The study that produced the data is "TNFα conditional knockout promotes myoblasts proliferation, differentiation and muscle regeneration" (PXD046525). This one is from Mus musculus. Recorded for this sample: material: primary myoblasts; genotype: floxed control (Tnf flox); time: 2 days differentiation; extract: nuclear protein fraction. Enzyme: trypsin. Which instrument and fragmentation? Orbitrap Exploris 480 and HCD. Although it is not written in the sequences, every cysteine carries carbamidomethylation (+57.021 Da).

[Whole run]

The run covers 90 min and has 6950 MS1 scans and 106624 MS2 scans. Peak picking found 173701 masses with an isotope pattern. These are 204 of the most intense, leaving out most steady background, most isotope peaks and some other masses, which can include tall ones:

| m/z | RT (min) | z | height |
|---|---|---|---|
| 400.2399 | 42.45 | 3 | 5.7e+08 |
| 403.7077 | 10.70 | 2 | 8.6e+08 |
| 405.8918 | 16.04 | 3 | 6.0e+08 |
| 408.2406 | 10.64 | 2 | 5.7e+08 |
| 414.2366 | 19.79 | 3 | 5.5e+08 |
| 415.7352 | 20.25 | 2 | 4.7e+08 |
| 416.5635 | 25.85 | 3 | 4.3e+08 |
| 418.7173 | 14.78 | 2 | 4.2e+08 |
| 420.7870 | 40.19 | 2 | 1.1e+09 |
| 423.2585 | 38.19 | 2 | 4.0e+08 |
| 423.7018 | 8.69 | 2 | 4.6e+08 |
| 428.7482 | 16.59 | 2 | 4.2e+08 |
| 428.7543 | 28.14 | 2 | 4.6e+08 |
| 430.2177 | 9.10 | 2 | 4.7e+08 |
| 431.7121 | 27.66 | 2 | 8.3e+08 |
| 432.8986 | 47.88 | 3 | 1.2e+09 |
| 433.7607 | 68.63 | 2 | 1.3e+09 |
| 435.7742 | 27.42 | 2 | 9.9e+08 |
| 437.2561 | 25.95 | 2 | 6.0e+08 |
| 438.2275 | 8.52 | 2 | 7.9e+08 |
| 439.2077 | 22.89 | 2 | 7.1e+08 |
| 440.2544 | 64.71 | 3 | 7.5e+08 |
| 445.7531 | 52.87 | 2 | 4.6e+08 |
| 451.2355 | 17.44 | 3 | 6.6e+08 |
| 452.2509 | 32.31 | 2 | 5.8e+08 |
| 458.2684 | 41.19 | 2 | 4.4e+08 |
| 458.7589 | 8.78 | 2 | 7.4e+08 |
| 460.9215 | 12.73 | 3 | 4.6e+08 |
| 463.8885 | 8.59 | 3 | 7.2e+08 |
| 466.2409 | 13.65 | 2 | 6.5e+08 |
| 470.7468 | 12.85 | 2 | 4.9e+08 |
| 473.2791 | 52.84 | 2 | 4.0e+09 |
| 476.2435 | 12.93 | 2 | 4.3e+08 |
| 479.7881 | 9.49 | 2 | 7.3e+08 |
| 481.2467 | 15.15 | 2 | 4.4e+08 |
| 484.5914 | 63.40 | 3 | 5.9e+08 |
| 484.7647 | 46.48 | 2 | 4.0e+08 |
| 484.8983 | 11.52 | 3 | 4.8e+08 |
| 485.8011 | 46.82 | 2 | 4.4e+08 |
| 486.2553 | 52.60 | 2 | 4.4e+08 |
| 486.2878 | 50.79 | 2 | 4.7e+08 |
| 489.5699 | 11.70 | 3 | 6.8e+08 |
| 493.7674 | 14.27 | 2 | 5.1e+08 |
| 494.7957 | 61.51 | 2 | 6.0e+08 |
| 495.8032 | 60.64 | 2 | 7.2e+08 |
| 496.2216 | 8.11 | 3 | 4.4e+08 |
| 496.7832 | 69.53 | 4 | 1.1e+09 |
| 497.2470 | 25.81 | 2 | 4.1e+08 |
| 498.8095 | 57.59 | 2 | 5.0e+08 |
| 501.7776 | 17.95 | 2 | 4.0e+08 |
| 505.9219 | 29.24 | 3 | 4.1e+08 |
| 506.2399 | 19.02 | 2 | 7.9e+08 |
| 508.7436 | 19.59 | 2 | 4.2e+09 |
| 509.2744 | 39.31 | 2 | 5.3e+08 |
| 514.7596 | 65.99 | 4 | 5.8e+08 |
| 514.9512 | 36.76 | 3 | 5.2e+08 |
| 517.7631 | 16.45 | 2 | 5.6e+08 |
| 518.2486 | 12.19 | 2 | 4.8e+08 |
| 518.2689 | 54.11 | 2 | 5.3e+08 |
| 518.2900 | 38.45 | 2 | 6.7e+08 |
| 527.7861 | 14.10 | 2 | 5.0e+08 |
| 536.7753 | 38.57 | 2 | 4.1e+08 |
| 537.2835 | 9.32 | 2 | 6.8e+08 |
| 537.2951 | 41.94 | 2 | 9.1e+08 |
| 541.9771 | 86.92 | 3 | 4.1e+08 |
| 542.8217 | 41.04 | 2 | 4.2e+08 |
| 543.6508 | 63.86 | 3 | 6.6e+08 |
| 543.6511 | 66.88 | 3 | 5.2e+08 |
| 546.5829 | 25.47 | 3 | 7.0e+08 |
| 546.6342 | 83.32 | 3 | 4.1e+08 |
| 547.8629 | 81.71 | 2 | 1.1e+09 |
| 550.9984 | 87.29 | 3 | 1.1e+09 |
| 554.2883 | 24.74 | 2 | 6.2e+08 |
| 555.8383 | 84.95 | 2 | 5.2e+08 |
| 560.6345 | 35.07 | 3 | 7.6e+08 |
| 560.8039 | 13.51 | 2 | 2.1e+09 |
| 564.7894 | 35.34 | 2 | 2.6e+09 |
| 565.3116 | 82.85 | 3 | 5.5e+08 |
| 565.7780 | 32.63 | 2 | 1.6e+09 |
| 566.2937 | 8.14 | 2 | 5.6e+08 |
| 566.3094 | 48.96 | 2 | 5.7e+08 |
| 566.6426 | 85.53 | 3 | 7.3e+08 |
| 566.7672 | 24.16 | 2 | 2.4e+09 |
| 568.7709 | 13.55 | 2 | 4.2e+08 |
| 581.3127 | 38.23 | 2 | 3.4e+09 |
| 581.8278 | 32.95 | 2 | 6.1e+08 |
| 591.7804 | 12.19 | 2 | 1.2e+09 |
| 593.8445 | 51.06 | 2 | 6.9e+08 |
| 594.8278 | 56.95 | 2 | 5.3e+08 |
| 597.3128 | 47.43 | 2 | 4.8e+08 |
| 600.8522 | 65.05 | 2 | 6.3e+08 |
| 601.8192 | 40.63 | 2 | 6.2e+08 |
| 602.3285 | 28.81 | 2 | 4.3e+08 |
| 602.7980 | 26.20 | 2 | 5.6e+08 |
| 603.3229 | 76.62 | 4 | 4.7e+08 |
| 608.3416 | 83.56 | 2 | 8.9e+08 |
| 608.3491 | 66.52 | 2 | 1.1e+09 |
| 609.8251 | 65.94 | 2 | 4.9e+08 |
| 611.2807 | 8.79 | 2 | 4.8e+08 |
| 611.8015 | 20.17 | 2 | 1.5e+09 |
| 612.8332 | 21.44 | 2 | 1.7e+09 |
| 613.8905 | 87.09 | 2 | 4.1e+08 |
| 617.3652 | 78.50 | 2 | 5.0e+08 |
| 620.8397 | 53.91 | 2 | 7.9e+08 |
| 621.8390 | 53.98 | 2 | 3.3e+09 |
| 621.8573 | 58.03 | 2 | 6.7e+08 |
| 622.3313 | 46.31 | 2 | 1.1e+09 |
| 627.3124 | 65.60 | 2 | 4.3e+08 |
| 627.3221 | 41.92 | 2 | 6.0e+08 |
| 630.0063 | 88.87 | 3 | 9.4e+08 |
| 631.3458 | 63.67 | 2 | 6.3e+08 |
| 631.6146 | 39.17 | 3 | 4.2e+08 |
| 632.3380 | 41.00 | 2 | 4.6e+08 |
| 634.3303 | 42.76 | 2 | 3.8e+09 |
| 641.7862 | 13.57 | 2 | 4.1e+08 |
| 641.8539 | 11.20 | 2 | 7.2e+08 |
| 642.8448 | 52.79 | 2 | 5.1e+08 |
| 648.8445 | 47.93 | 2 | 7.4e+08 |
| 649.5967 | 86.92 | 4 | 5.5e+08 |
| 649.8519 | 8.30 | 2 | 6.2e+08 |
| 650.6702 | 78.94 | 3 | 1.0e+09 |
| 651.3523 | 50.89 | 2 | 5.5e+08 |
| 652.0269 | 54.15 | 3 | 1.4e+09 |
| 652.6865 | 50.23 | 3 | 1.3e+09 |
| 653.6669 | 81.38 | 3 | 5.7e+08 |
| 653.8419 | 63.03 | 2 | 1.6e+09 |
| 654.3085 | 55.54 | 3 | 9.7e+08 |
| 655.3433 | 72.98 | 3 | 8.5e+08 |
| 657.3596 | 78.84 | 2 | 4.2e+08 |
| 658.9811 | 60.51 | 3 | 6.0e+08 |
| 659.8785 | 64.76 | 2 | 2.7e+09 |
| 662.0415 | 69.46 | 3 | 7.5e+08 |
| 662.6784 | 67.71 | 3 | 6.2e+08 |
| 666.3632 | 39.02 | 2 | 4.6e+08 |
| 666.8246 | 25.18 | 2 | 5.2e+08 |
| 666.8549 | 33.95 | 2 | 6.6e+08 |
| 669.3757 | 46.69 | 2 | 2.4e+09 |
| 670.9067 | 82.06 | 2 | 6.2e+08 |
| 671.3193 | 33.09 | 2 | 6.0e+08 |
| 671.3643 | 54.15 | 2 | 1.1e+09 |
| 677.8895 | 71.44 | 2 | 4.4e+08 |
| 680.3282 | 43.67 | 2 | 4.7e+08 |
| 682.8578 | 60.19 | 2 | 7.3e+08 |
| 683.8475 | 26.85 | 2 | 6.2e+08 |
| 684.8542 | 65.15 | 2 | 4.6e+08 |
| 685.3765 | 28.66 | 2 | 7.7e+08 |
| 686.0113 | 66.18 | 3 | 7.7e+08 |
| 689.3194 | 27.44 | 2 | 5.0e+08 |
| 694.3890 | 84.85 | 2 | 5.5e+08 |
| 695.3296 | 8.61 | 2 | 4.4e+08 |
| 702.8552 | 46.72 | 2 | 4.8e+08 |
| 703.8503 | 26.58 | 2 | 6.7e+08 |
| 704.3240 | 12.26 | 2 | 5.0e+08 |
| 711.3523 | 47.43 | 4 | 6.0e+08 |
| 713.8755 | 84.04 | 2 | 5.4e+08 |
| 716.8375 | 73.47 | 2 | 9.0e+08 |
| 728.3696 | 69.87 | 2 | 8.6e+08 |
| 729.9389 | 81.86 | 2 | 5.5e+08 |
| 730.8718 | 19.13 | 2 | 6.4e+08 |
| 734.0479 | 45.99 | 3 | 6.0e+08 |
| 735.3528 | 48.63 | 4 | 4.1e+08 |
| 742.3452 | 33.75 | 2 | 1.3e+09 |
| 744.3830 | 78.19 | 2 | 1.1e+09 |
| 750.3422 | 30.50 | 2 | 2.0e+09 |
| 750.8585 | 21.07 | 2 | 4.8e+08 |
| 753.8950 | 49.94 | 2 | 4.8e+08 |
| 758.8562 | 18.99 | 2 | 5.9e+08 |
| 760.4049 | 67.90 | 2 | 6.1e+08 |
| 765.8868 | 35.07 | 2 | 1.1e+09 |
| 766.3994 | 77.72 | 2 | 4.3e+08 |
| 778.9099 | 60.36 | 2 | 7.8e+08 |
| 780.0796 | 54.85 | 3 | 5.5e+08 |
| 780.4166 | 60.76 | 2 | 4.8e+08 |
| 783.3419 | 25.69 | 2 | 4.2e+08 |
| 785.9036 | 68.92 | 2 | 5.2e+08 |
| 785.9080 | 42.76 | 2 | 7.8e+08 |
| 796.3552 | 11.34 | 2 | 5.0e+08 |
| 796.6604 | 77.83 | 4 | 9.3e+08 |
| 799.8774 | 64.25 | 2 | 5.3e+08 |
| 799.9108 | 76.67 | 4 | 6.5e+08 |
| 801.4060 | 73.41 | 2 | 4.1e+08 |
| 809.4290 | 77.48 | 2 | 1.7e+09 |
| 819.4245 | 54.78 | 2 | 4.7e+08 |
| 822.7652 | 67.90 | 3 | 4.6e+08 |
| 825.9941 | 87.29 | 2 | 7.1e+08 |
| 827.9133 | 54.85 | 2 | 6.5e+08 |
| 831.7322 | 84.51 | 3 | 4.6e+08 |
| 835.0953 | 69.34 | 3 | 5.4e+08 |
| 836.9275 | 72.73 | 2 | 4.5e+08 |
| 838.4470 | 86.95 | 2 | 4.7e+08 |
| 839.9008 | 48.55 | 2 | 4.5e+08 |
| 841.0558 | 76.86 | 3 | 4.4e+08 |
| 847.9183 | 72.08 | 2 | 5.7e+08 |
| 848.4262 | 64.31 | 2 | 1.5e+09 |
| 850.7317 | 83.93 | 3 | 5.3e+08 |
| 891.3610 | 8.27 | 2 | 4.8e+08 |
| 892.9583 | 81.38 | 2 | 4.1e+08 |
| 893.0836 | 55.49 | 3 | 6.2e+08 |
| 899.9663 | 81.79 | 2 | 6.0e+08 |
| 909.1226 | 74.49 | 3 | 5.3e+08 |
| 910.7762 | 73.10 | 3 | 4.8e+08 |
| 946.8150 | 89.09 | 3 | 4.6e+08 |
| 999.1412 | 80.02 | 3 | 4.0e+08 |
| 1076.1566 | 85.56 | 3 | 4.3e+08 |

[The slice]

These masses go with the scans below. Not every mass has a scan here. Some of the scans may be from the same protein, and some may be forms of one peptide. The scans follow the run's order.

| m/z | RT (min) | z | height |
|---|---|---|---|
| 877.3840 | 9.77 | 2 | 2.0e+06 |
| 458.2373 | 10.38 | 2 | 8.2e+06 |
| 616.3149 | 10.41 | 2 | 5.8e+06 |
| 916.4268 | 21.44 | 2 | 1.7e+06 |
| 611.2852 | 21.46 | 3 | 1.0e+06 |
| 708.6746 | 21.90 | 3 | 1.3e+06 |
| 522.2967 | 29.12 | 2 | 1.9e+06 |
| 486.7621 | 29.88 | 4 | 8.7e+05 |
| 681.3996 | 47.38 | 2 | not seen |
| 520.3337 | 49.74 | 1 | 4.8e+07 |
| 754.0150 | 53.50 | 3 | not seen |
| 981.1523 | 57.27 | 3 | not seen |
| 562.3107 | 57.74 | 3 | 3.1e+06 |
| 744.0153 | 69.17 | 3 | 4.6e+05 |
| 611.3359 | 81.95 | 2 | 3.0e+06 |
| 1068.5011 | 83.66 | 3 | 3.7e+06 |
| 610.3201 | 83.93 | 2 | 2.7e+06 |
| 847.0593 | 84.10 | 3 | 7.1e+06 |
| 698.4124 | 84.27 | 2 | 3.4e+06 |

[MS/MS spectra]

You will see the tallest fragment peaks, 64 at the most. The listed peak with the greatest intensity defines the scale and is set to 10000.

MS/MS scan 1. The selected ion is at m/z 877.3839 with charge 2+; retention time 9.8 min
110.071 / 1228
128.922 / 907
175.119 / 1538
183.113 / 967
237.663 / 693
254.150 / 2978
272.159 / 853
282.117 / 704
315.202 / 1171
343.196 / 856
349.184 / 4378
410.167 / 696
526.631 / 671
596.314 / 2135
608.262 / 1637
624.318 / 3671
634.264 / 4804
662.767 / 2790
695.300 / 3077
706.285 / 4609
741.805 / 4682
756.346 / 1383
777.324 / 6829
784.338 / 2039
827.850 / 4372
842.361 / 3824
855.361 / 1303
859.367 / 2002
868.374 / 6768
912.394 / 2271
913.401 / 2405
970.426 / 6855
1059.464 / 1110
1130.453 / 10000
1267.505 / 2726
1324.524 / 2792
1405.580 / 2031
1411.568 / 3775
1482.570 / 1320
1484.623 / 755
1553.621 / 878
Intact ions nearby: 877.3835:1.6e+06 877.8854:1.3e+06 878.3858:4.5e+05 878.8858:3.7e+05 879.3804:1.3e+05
Annotation: 175.119 -> y1; 349.184 -> y3; 608.262 -> y6; 695.300 -> y7; 842.361 -> y8; 913.401 -> y9; 970.426 -> y10; 1130.453 -> y11; 1267.505 -> y12; 634.264 -> y12^2; 1324.524 -> y13; 662.767 -> y13^2; 1411.568 -> y14; 706.285 -> y14^2; 741.805 -> y15^2; 1553.621 -> y16; 777.324 -> y16^2; 827.850 -> y17^2; 272.159 -> b3; 343.196 -> b4; 624.318 -> b7; 784.338 -> b8; 912.394 -> b10; 1059.464 -> b11; 1405.580 -> b15; 183.113 -> b2-H2O; 254.150 -> b3-H2O; 315.202 -> a4; 596.314 -> a7; 756.346 -> a8; 868.374 -> parent-H2O^2; 282.117 -> internal-SGH; 110.071 -> H immonium
Peptide matches:
1. VTAASGHCGAFSGSDSSR (99%)
From: Constitutive coactivator of PPAR-gamma-like protein 1 (FAM120A, Q6A0A9)

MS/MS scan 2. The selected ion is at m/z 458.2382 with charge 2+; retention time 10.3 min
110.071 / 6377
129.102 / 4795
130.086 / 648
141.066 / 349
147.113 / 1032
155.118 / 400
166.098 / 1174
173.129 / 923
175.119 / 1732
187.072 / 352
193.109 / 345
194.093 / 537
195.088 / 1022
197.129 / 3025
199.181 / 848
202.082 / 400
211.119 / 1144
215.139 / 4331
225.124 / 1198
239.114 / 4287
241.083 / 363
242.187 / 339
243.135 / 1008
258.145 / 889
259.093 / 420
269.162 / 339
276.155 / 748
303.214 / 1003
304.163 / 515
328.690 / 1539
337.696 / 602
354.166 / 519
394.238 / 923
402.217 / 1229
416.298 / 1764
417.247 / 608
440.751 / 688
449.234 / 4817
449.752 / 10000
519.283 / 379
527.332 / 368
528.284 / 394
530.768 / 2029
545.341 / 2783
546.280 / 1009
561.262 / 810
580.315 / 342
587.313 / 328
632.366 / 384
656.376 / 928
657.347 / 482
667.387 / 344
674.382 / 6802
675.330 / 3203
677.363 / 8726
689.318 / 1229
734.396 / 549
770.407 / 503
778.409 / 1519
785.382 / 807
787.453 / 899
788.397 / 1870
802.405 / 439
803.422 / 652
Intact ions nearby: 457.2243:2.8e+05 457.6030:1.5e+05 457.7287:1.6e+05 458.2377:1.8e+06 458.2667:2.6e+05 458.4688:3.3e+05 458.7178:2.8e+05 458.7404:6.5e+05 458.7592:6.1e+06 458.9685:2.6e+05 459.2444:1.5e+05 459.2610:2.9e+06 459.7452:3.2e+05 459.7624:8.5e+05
Annotation: 175.119 -> y1; 304.163 -> y2; 580.315 -> y4; 677.363 -> y5; 778.409 -> y6; 239.114 -> b2; 211.119 -> a2; 449.234 -> parent-H2O^2; 110.071 -> H immonium
Peptide matches:
1. HTPLYER (98%)
From: Constitutive coactivator of PPAR-gamma-like protein 1 (FAM120A, Q6A0A9)

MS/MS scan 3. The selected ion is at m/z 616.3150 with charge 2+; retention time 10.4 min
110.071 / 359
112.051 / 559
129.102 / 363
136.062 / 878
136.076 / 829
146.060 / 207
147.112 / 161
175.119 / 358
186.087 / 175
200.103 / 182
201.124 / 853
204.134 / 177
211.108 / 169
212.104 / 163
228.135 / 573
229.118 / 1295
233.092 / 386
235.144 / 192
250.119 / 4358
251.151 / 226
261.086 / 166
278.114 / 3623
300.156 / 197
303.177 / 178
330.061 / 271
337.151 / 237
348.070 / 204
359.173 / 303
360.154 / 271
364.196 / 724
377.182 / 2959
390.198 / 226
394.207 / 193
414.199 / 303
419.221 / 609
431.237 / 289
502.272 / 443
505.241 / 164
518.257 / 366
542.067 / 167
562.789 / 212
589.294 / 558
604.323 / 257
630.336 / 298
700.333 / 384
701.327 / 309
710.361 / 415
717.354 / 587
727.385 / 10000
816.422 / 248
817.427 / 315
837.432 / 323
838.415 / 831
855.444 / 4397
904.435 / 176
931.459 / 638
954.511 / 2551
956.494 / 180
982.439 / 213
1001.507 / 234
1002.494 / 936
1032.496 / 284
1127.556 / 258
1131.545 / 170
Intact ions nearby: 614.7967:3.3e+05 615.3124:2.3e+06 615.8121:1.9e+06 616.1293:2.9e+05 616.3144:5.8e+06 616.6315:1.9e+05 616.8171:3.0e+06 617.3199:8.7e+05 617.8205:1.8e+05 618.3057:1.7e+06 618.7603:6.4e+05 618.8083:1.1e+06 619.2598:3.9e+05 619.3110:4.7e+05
Annotation: 175.119 -> y1; 303.177 -> y2; 431.237 -> y3; 502.272 -> y4; 630.336 -> y5; 727.385 -> y6; 364.196 -> y6^2; 855.444 -> y7; 954.511 -> y8; 278.114 -> b2; 377.182 -> b3; 505.241 -> b4; 710.361 -> y6-NH3; 838.415 -> y7-NH3; 261.086 -> b2-NH3; 359.173 -> b3-H2O; 360.154 -> b3-NH3; 250.119 -> a2; 200.103 -> internal-QA; 228.135 -> internal-VQ; 136.076 -> Y immonium
Peptide matches:
1. NYVQPQAQQR (99%)
From: a variant or close relative of Sorbin and SH3 domain-containing protein 1 (Sorbs1, Q62417)
Probably mixed in: VEANVQAGAGEGK/2 at m/z 615.31, with 147.112 -> y1; 204.134 -> y2; 229.118 -> b2; 300.156 -> b3; 390.198 -> y4; 414.199 -> b4; 518.257 -> y6; 589.294 -> y7; 717.354 -> y8; 816.422 -> y9; 1001.507 -> y11

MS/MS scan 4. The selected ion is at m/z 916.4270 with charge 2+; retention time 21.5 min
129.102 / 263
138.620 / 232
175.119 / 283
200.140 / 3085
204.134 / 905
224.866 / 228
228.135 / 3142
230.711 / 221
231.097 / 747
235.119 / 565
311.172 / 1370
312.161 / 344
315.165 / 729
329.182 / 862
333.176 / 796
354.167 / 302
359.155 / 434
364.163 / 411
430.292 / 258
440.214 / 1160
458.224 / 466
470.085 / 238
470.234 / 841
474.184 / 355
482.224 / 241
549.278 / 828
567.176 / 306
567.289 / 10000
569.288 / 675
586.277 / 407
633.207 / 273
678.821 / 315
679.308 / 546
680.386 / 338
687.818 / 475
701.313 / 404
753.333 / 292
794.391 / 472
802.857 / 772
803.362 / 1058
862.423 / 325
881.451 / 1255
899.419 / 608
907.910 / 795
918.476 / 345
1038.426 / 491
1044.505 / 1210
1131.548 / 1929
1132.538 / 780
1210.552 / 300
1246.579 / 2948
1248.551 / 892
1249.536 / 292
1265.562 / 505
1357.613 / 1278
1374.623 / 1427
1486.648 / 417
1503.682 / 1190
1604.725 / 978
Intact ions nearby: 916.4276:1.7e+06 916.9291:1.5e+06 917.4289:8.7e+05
Annotation: 204.134 -> y2; 333.176 -> y3; 470.234 -> y4; 567.289 -> y5; 881.451 -> y8; 1044.505 -> y9; 1131.548 -> y10; 1246.579 -> y11; 1374.623 -> y12; 687.818 -> y12^2; 1503.682 -> y13; 1604.725 -> y14; 802.857 -> y14^2; 228.135 -> b2; 329.182 -> b3; 458.224 -> b4; 586.277 -> b5; 701.313 -> b6; 1038.426 -> b9; 1265.562 -> b11; 129.102 -> y1-H2O; 315.165 -> y3-H2O; 549.278 -> y5-H2O; 1357.613 -> y12-NH3; 678.821 -> y12-H2O^2; 679.308 -> y12-NH3^2; 1486.648 -> y13-NH3; 311.172 -> b3-H2O; 312.161 -> b3-NH3; 440.214 -> b4-H2O; 1248.551 -> b11-NH3; 200.140 -> a2; 907.910 -> parent-NH3^2; 231.097 -> internal-TE; 235.119 -> internal-PH; 359.155 -> internal-TEQ; 364.163 -> internal-PHE; 474.184 -> internal-TEQN(deam); 803.362 -> y14^2 13C
Peptide matches:
1. NLTEQN(deam)SYSNIPHEGK (99%)
From: Constitutive coactivator of PPAR-gamma-like protein 1 (FAM120A, Q6A0A9)

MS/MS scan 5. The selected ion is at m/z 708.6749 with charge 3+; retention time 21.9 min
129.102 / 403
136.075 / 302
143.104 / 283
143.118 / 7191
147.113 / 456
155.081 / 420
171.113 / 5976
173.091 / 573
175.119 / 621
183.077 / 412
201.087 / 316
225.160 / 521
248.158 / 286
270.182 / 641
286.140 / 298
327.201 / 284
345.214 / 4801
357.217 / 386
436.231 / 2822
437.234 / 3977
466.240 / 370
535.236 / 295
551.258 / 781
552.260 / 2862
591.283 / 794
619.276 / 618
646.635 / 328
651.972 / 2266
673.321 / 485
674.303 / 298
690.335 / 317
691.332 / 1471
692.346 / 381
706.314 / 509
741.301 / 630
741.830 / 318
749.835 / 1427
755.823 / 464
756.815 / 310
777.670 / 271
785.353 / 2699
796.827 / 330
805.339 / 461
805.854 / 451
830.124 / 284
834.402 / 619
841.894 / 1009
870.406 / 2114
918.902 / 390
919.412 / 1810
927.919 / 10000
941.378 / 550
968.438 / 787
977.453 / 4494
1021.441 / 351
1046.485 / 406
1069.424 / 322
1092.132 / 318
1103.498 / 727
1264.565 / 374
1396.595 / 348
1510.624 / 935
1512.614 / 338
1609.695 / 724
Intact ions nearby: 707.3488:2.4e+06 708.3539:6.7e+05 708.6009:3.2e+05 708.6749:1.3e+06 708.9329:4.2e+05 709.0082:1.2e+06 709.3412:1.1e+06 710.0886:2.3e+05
Annotation: 147.113 -> y1; 248.158 -> y2; 345.214 -> y3; 591.283 -> y5; 706.314 -> y6; 834.402 -> y7; 1046.485 -> y9; 1103.498 -> y10; 552.260 -> y10^2; 749.835 -> y14^2; 785.353 -> y15^2; 841.894 -> y16^2; 870.406 -> y17^2; 927.919 -> y18^2; 977.453 -> y19^2; 651.972 -> y19^3; 171.113 -> b2; 270.182 -> b3; 129.102 -> y1-H2O; 327.201 -> y3-H2O; 919.412 -> y18-NH3^2; 143.118 -> a2; 155.081 -> internal-GP; 286.140 -> internal-N(deam)GL
Peptide matches:
1. AVVN(deam)GLASGNHGPDKDMDPTK (90%)
From: Sorbin and SH3 domain-containing protein 1 (Sorbs1, Q62417)

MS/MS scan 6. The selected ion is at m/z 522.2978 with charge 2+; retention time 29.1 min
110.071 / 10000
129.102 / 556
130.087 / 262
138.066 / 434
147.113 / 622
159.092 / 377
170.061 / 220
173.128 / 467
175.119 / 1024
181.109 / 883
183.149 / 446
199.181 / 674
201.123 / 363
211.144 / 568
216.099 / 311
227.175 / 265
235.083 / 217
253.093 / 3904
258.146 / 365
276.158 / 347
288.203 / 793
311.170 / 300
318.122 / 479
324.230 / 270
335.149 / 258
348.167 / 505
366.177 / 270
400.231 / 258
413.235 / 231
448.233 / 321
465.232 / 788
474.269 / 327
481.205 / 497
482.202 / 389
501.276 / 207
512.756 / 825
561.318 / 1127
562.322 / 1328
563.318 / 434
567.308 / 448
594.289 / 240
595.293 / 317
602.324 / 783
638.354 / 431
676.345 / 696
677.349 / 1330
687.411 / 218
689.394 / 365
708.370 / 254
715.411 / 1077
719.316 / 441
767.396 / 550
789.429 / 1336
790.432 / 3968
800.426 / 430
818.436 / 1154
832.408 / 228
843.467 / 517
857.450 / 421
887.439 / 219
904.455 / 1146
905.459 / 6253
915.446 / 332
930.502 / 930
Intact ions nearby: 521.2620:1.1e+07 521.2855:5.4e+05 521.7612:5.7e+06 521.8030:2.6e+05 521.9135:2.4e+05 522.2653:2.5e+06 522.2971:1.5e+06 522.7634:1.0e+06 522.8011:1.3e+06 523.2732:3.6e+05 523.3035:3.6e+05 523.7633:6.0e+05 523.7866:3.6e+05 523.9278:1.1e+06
Annotation: 175.119 -> y1; 288.203 -> y2; 474.269 -> y4; 602.324 -> y5; 715.411 -> y6; 843.467 -> y7; 930.502 -> y8; 201.123 -> b2; 413.235 -> y7-H2O^2; 311.170 -> b3-H2O; 173.128 -> a2
Peptide matches:
1. ISQLQADLR (90%)
From: Galactosylgalactosylxylosylprotein 3-beta-glucuronosyltransferase 3 (B3gat3, P58158)
Probably mixed in: HDLDLICR/2 at m/z 521.26, with 253.093 -> b2; 335.149 -> y2; 366.177 -> b3; 448.233 -> y3; 481.205 -> b4; 561.318 -> y4; 594.289 -> b5; 676.345 -> y5; 789.429 -> y6; 904.455 -> y7

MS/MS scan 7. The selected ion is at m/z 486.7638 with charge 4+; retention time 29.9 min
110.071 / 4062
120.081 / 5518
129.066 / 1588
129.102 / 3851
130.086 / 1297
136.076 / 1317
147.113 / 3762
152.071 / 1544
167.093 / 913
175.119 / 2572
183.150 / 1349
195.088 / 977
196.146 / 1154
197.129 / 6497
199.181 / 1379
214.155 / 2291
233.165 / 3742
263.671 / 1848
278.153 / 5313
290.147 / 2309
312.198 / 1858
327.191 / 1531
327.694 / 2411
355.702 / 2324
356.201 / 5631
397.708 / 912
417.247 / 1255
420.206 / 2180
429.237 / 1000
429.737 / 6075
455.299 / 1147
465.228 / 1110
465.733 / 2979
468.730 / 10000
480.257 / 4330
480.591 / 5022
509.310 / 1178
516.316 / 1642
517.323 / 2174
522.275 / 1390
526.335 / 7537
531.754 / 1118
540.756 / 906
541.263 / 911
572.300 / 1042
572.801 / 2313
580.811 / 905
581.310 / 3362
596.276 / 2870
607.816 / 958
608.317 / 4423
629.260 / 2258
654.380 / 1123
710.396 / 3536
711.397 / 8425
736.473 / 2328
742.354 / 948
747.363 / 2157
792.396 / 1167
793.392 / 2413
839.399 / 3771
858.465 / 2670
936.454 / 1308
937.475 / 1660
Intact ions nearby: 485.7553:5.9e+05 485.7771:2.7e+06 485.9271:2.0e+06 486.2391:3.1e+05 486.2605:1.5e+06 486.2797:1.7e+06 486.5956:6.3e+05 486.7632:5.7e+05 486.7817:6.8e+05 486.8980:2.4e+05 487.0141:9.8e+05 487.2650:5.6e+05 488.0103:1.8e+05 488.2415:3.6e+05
Annotation: 175.119 -> y1; 290.147 -> y2; 629.260 -> y5; 742.354 -> y6; 839.399 -> y7; 420.206 -> y7^2; 936.454 -> y8; 468.730 -> y8^2; 540.756 -> y10^2; 455.299 -> b4; 526.335 -> b5; 263.671 -> b5^2; 312.198 -> b6^2; 736.473 -> b7; 531.754 -> y10-H2O^2; 596.276 -> y11-NH3^2; 509.310 -> b5-NH3; 110.071 -> H immonium; 541.263 -> y10^2 13C
Peptide matches:
1. KVQVAPLQGSPPLSHDDR (99%)
From: Tight junction protein 2 (Tjp2, Q9Z0U1)

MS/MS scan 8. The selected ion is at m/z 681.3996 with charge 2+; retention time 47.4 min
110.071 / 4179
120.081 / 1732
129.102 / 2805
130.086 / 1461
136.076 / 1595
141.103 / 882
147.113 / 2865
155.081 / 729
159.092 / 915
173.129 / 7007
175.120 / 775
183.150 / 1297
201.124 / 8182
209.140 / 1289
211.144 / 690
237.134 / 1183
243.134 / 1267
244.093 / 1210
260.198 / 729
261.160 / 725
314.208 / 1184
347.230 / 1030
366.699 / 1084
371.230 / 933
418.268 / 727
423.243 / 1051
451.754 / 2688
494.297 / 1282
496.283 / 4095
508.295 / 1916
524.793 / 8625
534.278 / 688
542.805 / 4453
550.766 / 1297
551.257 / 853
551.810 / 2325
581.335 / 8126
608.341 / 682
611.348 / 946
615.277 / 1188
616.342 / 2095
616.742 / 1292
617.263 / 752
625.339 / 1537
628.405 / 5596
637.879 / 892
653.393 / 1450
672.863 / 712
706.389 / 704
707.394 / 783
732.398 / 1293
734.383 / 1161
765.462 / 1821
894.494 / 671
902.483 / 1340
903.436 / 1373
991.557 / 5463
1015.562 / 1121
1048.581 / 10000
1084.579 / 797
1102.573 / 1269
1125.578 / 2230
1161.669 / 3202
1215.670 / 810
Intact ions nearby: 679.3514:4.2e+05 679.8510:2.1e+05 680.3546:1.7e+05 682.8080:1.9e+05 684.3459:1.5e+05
Annotation: 147.113 -> y1; 260.198 -> y2; 347.230 -> y3; 418.268 -> y4; 628.405 -> y6; 765.462 -> y7; 991.557 -> y9; 496.283 -> y9^2; 1048.581 -> y10; 524.793 -> y10^2; 1161.669 -> y11; 581.335 -> y11^2; 637.879 -> y12^2; 201.124 -> b2; 314.208 -> b3; 371.230 -> b4; 734.383 -> b7; 1015.562 -> b10; 1215.670 -> b12; 608.341 -> b12^2; 129.102 -> y1-H2O; 130.086 -> y1-NH3; 1084.579 -> b11-H2O; 173.129 -> a2; 706.389 -> a7; 155.081 -> internal-GP; 183.150 -> internal-PL-CO; 211.144 -> internal-PL; 110.071 -> H immonium
Peptide matches:
1. SLLGPEHPLASLK (90%)
From: Constitutive coactivator of PPAR-gamma-like protein 1 (FAM120A, Q6A0A9) (or a close relative)

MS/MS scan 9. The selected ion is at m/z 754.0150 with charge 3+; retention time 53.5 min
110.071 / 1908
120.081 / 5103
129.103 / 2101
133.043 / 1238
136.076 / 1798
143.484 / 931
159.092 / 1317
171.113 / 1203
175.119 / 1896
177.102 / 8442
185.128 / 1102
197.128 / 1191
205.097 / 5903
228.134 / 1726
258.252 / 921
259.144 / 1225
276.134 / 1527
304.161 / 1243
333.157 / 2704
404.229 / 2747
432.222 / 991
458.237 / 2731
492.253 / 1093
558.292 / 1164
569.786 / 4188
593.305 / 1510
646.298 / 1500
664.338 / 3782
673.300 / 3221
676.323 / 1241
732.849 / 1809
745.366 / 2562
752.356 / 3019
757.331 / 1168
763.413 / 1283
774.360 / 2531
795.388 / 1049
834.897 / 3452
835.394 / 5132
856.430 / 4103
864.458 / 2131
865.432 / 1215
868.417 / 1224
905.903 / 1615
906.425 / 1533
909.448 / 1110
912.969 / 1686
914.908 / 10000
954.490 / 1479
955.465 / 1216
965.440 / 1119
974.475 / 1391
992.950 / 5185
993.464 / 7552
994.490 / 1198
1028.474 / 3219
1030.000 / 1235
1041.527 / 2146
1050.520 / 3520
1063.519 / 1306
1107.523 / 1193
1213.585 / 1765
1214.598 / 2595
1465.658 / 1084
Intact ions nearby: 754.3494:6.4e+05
Annotation: 175.119 -> y1; 492.253 -> y4; 593.305 -> y5; 664.338 -> y6; 763.413 -> y7; 864.458 -> y8; 1050.520 -> y10; 1213.585 -> y11; 732.849 -> y14^2; 834.897 -> y16^2; 914.908 -> y17^2; 992.950 -> y19^2; 1028.474 -> y20^2; 205.097 -> b2; 276.134 -> b3; 333.157 -> b4; 432.222 -> b5; 905.903 -> y17-H2O^2; 177.102 -> a2; 404.229 -> a5; 171.113 -> internal-VA; 228.134 -> internal-AGV; 110.071 -> H immonium; 120.081 -> F immonium; 133.043 -> C(cam) immonium; 136.076 -> Y immonium; 835.394 -> y16^2 13C; 1214.598 -> y11 13C
Peptide matches:
1. GFAGVCGFGGHYGETVATGPYR (99%)
From: Constitutive coactivator of PPAR-gamma-like protein 1 (FAM120A, Q6A0A9)

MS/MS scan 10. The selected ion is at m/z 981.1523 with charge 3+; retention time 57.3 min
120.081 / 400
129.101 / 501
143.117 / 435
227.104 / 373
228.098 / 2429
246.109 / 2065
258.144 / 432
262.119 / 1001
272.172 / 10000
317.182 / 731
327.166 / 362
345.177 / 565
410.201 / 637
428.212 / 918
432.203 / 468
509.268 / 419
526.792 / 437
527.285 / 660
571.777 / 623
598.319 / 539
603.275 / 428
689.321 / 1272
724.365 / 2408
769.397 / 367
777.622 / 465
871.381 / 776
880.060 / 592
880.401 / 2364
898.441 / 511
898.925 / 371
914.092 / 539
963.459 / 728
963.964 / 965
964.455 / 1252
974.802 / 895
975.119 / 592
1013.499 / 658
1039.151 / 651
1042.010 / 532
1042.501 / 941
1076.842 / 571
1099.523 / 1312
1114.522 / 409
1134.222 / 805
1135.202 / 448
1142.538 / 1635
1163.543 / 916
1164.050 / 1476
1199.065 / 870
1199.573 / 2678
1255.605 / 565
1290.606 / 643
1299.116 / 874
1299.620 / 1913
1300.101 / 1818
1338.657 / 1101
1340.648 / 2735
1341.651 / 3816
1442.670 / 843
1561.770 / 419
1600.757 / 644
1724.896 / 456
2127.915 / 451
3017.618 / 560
Annotation: 272.172 -> y2; 689.321 -> y7; 1142.538 -> y11; 571.777 -> y11^2; 1338.657 -> y13; 898.441 -> y17^2; 963.964 -> y18^2; 1013.499 -> y19^2; 1042.010 -> y20^2; 1163.543 -> y22^2; 1255.605 -> y24^2; 1299.116 -> y25^2; 246.109 -> b3; 345.177 -> b4; 432.203 -> b5; 1199.065 -> b24^2; 1290.606 -> y25-NH3^2; 228.098 -> b3-H2O; 327.166 -> b4-H2O; 527.285 -> b6-H2O; 598.319 -> b7-H2O; 1199.573 -> b13-H2O; 317.182 -> a4; 258.144 -> internal-EK; 428.212 -> internal-LAEN; 1164.050 -> y22^2 13C; 1299.620 -> y25^2 13C
Peptide matches:
1. SSAVSLAENGVMAEEKPVPQLN(deam)GSTGDPR (90%)
From: Constitutive coactivator of PPAR-gamma-like protein 1 (FAM120A, Q6A0A9)

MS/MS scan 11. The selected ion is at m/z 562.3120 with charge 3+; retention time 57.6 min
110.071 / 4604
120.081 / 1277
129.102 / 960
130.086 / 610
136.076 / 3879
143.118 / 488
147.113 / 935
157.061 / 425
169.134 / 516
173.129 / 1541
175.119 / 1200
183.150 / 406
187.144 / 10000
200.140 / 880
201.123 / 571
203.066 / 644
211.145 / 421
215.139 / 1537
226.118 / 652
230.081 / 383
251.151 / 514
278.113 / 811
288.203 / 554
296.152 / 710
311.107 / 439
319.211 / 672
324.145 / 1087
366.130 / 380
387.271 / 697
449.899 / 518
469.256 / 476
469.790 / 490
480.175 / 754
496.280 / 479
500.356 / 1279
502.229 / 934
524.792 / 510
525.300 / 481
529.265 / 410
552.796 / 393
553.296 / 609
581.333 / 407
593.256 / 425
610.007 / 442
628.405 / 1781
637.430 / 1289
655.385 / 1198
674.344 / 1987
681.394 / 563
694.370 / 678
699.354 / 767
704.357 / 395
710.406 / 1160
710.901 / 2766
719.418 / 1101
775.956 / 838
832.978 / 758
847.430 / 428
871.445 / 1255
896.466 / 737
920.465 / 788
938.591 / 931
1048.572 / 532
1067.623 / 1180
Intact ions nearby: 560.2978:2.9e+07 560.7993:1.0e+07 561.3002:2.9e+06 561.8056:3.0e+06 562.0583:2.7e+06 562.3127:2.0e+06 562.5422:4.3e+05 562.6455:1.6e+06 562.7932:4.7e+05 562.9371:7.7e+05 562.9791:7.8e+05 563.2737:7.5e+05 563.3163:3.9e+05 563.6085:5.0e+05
Relative to scan 8, the neutral mass is about 323.13 Da heavier. The peaks in common include scan 8's y1, y6, y9^2, y10, y10^2 and y11^2. Shifted by that mass: that scan's b4 to 694.370 (b6 here).
Annotation: 147.113 -> y1; 628.405 -> y6; 496.280 -> y9^2; 1048.572 -> y10; 524.792 -> y10^2; 581.333 -> y11^2; 681.394 -> y13^2; 324.145 -> b2; 694.370 -> b6; 920.465 -> b8; 529.265 -> b9^2; 129.102 -> y1-H2O; 130.086 -> y1-NH3; 201.123 -> y4-NH3^2; 704.357 -> b13-H2O^2; 296.152 -> a2; 110.071 -> H immonium
Peptide matches:
1. HWSLLGPEHPLASLK (99%)
From: Constitutive coactivator of PPAR-gamma-like protein 1 (FAM120A, Q6A0A9) (or a close relative)

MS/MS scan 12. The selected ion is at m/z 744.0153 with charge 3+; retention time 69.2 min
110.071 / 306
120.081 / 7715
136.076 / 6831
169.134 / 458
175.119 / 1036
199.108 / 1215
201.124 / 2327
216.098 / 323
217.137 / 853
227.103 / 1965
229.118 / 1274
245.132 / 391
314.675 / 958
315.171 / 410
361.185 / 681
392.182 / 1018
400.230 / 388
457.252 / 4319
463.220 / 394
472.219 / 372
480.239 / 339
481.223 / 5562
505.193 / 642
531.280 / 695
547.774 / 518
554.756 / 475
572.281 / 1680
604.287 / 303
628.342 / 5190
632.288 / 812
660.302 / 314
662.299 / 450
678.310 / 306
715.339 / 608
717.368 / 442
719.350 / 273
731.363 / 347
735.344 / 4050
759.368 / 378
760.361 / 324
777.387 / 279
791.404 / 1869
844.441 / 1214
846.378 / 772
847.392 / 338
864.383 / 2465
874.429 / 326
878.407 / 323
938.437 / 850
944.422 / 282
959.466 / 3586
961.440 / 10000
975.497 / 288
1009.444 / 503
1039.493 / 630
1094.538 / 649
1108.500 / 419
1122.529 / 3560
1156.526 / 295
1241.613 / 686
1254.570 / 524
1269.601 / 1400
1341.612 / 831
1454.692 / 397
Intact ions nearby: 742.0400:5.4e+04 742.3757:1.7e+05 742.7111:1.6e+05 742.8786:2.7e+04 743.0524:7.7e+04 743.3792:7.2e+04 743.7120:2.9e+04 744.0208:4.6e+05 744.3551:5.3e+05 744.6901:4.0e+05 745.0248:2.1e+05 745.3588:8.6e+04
Annotation: 175.119 -> y1; 400.230 -> y3; 457.252 -> y4; 572.281 -> y5; 735.344 -> y6; 864.383 -> y7; 961.440 -> y8; 481.223 -> y8^2; 1108.500 -> y9; 554.756 -> y9^2; 245.132 -> b2; 632.288 -> b5; 844.441 -> b7; 959.466 -> b8; 480.239 -> b8^2; 1122.529 -> b9; 1269.601 -> b10; 846.378 -> y7-H2O; 944.422 -> y8-NH3; 472.219 -> y8-H2O^2; 217.137 -> a2; 1094.538 -> a9; 199.108 -> internal-PE-CO; 227.103 -> internal-PE; 505.193 -> internal-PEYD; 110.071 -> H immonium; 120.081 -> F immonium; 136.076 -> Y immonium
Peptide matches:
1. IMYSHLVDYFPEYDGPQR (99%)
From: Guanine nucleotide-binding protein G(q) subunit alpha (Gnaq, P21279)
Probably mixed in: DLYANTVLSGGTTM(ox)YPGIADR/3 at m/z 744.36, with 229.118 -> b2; 361.185 -> y3; 392.182 -> b3; 463.220 -> b4; 628.342 -> y6; 678.310 -> b6; 791.404 -> y7; 938.437 -> y8; 1039.493 -> y9; 1341.612 -> y13; 1454.692 -> y14

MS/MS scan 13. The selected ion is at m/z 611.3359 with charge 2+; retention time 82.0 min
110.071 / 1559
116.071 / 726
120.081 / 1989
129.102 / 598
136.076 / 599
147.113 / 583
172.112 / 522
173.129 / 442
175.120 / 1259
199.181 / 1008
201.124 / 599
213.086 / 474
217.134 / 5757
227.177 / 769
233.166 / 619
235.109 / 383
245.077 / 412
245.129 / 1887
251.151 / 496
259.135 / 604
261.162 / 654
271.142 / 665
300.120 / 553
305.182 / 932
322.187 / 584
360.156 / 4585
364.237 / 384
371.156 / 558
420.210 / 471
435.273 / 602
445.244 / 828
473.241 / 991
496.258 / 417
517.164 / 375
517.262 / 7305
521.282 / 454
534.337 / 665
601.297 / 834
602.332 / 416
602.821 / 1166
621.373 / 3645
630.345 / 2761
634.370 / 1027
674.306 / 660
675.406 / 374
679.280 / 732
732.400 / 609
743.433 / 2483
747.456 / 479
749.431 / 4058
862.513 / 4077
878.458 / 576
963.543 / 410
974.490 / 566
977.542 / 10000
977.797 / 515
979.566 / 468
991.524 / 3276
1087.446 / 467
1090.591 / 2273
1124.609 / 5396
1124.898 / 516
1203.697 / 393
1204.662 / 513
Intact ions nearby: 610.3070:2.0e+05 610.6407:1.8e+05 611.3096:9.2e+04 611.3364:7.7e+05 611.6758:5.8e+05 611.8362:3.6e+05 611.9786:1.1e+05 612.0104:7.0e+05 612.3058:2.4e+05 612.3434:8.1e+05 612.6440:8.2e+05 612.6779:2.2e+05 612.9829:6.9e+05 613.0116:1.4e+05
Annotation: 175.120 -> y1; 322.187 -> y2; 435.273 -> y3; 534.337 -> y4; 621.373 -> y5; 749.431 -> y6; 862.513 -> y7; 977.542 -> y8; 1124.609 -> y9; 245.129 -> b2; 360.156 -> b3; 473.241 -> b4; 601.297 -> b5; 732.400 -> y6-NH3; 217.134 -> a2; 445.244 -> a4; 602.332 -> parent-H2O^2; 602.821 -> parent-NH3^2; 233.166 -> internal-IF-CO; 261.162 -> internal-IF; 120.081 -> F immonium
Peptide matches:
1. PFDLQSVIFR (99%)
From: Guanine nucleotide-binding protein G(q) subunit alpha (Gnaq, P21279)

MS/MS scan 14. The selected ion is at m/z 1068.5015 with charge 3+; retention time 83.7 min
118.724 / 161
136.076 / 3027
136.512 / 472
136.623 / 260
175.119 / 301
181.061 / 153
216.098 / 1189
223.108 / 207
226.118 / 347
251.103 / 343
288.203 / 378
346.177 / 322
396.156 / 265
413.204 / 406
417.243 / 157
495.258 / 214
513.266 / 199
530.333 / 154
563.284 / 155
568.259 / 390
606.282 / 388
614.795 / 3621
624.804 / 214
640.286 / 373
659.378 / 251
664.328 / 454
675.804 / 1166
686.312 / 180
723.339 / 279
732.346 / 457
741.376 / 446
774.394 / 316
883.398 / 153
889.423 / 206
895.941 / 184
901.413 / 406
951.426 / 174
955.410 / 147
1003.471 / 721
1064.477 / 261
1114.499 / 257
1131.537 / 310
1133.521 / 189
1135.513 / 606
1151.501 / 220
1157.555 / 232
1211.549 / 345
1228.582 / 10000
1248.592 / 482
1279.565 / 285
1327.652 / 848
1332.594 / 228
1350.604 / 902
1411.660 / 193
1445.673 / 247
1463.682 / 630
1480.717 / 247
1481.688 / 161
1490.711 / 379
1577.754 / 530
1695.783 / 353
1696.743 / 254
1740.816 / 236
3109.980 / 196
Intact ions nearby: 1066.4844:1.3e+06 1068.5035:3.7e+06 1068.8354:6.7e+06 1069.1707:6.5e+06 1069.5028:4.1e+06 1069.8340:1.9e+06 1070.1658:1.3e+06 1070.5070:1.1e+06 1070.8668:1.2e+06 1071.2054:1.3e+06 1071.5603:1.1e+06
Annotation: 175.119 -> y1; 288.203 -> y2; 417.243 -> y3; 530.333 -> y4; 659.378 -> y5; 774.394 -> y6; 889.423 -> y7; 1003.471 -> y8; 1131.537 -> y9; 1228.582 -> y10; 614.795 -> y10^2; 1327.652 -> y11; 664.328 -> y11^2; 1490.711 -> y12; 1577.754 -> y13; 1740.816 -> y14; 216.098 -> b2; 513.266 -> b5; 741.376 -> b7; 901.413 -> b8; 1151.501 -> b10; 1279.565 -> b11; 1350.604 -> b12; 1463.682 -> b13; 1114.499 -> y9-NH3; 1211.549 -> y10-NH3; 606.282 -> y10-NH3^2; 495.258 -> b5-H2O; 883.398 -> b8-H2O; 1332.594 -> b12-H2O; 1445.673 -> b13-H2O; 1695.783 -> b15-H2O; 1696.743 -> b15-NH3; 223.108 -> internal-SY-CO; 226.118 -> internal-QP; 251.103 -> internal-SY; 413.204 -> internal-PSLD; 136.076 -> Y immonium
Peptide matches:
1. SQPSLDLCSYQALYSYVPQNDDELELR (99%)
From: Sorbin and SH3 domain-containing protein 1 (Sorbs1, Q62417)

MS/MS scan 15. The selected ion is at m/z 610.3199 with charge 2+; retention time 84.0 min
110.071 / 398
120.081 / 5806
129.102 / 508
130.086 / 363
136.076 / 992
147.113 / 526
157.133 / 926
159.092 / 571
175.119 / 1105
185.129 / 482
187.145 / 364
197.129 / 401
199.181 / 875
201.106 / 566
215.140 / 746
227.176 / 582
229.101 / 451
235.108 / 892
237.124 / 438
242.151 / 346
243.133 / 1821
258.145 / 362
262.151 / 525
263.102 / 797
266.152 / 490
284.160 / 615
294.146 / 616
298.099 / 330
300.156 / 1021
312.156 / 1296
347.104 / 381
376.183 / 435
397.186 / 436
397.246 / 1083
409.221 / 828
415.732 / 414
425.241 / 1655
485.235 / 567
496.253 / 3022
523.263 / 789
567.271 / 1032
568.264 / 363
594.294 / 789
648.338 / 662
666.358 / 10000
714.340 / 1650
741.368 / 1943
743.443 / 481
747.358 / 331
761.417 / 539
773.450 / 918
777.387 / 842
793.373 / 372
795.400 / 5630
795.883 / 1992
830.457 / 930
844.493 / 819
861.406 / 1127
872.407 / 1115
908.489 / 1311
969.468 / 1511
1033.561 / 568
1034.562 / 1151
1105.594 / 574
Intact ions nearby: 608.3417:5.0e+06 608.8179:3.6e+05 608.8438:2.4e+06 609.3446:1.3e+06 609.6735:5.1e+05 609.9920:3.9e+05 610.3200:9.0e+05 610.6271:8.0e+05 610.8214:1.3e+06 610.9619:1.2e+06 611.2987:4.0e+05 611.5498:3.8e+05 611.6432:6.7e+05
Annotation: 175.119 -> y1; 262.151 -> y2; 409.221 -> y3; 496.253 -> y4; 666.358 -> y6; 795.400 -> y7; 908.489 -> y8; 312.156 -> b3; 425.241 -> b4; 777.387 -> y7-H2O; 294.146 -> b3-H2O; 284.160 -> a3; 397.246 -> a4; 199.181 -> internal-IL-CO; 215.140 -> internal-LE-CO; 227.176 -> internal-IL; 235.108 -> internal-SF; 243.133 -> internal-LE; 258.145 -> internal-GLS; 300.156 -> internal-LEG; 120.081 -> F immonium
Peptide matches:
1. (pyro)-QSILEGLSFSR (99%)
From: Constitutive coactivator of PPAR-gamma-like protein 1 (FAM120A, Q6A0A9)

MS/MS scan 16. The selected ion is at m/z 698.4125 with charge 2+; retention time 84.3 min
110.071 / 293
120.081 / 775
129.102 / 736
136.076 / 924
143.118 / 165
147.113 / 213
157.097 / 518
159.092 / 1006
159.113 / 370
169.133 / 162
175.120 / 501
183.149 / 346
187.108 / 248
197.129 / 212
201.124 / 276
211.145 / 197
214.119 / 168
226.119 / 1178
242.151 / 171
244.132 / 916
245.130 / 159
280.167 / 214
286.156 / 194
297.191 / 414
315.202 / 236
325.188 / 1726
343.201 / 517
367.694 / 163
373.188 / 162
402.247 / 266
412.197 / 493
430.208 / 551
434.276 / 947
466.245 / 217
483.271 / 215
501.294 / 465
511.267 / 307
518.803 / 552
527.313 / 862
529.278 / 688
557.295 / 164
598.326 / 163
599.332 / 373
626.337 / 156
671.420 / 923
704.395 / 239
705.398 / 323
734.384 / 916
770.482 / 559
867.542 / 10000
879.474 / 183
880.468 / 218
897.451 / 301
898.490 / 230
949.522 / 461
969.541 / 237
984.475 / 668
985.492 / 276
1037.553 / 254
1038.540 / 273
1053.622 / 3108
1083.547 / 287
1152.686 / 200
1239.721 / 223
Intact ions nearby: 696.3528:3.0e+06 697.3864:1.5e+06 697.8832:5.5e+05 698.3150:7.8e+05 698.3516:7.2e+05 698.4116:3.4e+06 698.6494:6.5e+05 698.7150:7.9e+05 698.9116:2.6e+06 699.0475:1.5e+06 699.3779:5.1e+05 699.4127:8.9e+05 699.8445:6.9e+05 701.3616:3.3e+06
Annotation: 175.120 -> y1; 402.247 -> y4; 671.420 -> y7; 770.482 -> y8; 867.542 -> y9; 434.276 -> y9^2; 1053.622 -> y10; 527.313 -> y10^2; 1152.686 -> y11; 1239.721 -> y12; 157.097 -> b2; 244.132 -> b3; 343.201 -> b4; 529.278 -> b5; 626.337 -> b6; 518.803 -> y10-NH3^2; 226.119 -> b3-H2O; 325.188 -> b4-H2O; 511.267 -> b5-H2O; 129.102 -> a2; 315.202 -> a4; 159.113 -> internal-VS-CO; 169.133 -> internal-PV-CO; 187.108 -> internal-VS; 197.129 -> internal-PV; 214.119 -> internal-VGG; 286.156 -> internal-VW; 373.188 -> internal-SVW; 159.092 -> W immonium
Peptide matches:
1. GVSVWPVGLVGGLR (99%)
From: Galactosylgalactosylxylosylprotein 3-beta-glucuronosyltransferase 3 (B3gat3, P58158)

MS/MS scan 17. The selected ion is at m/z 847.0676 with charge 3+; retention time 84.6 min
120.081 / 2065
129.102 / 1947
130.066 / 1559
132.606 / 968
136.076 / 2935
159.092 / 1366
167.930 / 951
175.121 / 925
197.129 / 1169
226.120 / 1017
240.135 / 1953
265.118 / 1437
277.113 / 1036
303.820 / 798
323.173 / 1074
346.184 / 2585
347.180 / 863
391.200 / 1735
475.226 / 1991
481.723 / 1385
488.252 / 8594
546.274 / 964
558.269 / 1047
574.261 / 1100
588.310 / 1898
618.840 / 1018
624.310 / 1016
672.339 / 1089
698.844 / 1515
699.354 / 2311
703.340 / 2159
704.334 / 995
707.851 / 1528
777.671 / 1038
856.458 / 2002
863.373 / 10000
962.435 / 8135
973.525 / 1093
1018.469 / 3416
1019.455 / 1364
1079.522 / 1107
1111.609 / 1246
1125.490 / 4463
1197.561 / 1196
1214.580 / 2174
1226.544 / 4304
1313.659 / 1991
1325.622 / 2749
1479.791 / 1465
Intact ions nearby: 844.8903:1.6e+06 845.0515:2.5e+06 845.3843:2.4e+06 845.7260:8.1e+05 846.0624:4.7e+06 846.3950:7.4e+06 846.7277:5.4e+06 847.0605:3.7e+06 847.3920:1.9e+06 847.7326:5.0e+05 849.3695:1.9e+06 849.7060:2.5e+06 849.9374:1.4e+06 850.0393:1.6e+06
Annotation: 175.121 -> y1; 346.184 -> y3; 475.226 -> y4; 588.310 -> y5; 703.340 -> y6; 863.373 -> y7; 962.435 -> y8; 481.723 -> y8^2; 1125.490 -> y9; 1226.544 -> y10; 1325.622 -> y11; 1018.469 -> b9; 558.269 -> b10^2; 1214.580 -> b11; 1313.659 -> b12; 707.851 -> b13^2; 704.334 -> y12-NH3^2; 240.135 -> b2-H2O; 1197.561 -> b11-NH3; 698.844 -> b13-H2O^2; 699.354 -> b13-NH3^2; 197.129 -> internal-PV; 226.120 -> internal-PGA; 265.118 -> internal-TY; 120.081 -> F immonium; 136.076 -> Y immonium; 159.092 -> W immonium
Peptide matches:
1. KEPGAFDWSPVVTYVCDLEGNR (99%)
From: Nicotinamide N-methyltransferase (Nnmt, O55239)

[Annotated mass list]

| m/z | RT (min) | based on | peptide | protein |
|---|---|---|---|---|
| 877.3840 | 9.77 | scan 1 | VTAASGHCGAFSGSDSSR | FAM120A |
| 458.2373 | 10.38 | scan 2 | HTPLYER | FAM120A |
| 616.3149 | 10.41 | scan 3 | NYVQPQAQQR | a variant or close relative of Sorbs1 |
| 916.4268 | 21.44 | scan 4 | NLTEQN(deam)SYSNIPHEGK | FAM120A |
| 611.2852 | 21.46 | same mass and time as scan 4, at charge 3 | NLTEQN(deam)SYSNIPHEGK | FAM120A |
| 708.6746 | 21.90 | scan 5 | AVVN(deam)GLASGNHGPDKDMDPTK | Sorbs1 |
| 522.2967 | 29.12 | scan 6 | ISQLQADLR | B3gat3 |
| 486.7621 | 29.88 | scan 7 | KVQVAPLQGSPPLSHDDR | Tjp2 |
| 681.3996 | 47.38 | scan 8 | SLLGPEHPLASLK | FAM120A (or a close relative) |
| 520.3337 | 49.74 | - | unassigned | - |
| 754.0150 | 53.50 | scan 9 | GFAGVCGFGGHYGETVATGPYR | FAM120A |
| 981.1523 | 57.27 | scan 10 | SSAVSLAENGVMAEEKPVPQLN(deam)GSTGDPR | FAM120A |
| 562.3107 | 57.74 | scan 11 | HWSLLGPEHPLASLK | FAM120A (or a close relative) |
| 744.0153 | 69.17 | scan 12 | IMYSHLVDYFPEYDGPQR | Gnaq |
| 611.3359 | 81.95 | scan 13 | PFDLQSVIFR | Gnaq |
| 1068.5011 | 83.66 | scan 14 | SQPSLDLCSYQALYSYVPQNDDELELR | Sorbs1 |
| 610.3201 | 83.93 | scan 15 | (pyro)-QSILEGLSFSR | FAM120A |
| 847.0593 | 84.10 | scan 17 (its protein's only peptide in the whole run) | KEPGAFDWSPVVTYVCDLEGNR | Nnmt (rests on one peptide) |
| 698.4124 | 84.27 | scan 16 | GVSVWPVGLVGGLR | B3gat3 |

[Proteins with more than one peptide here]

- Scans 1, 2, 4, 8, 9, 10, 11 and 15: 8 peptides of Constitutive coactivator of PPAR-gamma-like protein 1 (FAM120A, Q6A0A9). These scans cover residues 254-268, 409-431, 838-848, 885-906, 910-927 and 1038-1066 of its 1112 residues. 2 of the peptides could also come from a close relative.
- Scans 3, 5 and 14: 3 peptides of Sorbin and SH3 domain-containing protein 1 (Sorbs1, Q62417) or of its close relatives.
- Scans 6 and 16: 2 peptides of Galactosylgalactosylxylosylprotein 3-beta-glucuronosyltransferase 3 (B3gat3, P58158). These scans cover residues 51-59 and 212-225 of its 335 residues.
- Scans 12 and 13: 2 peptides of Guanine nucleotide-binding protein G(q) subunit alpha (Gnaq, P21279). These scans cover residues 193-202 and 283-300 of its 359 residues.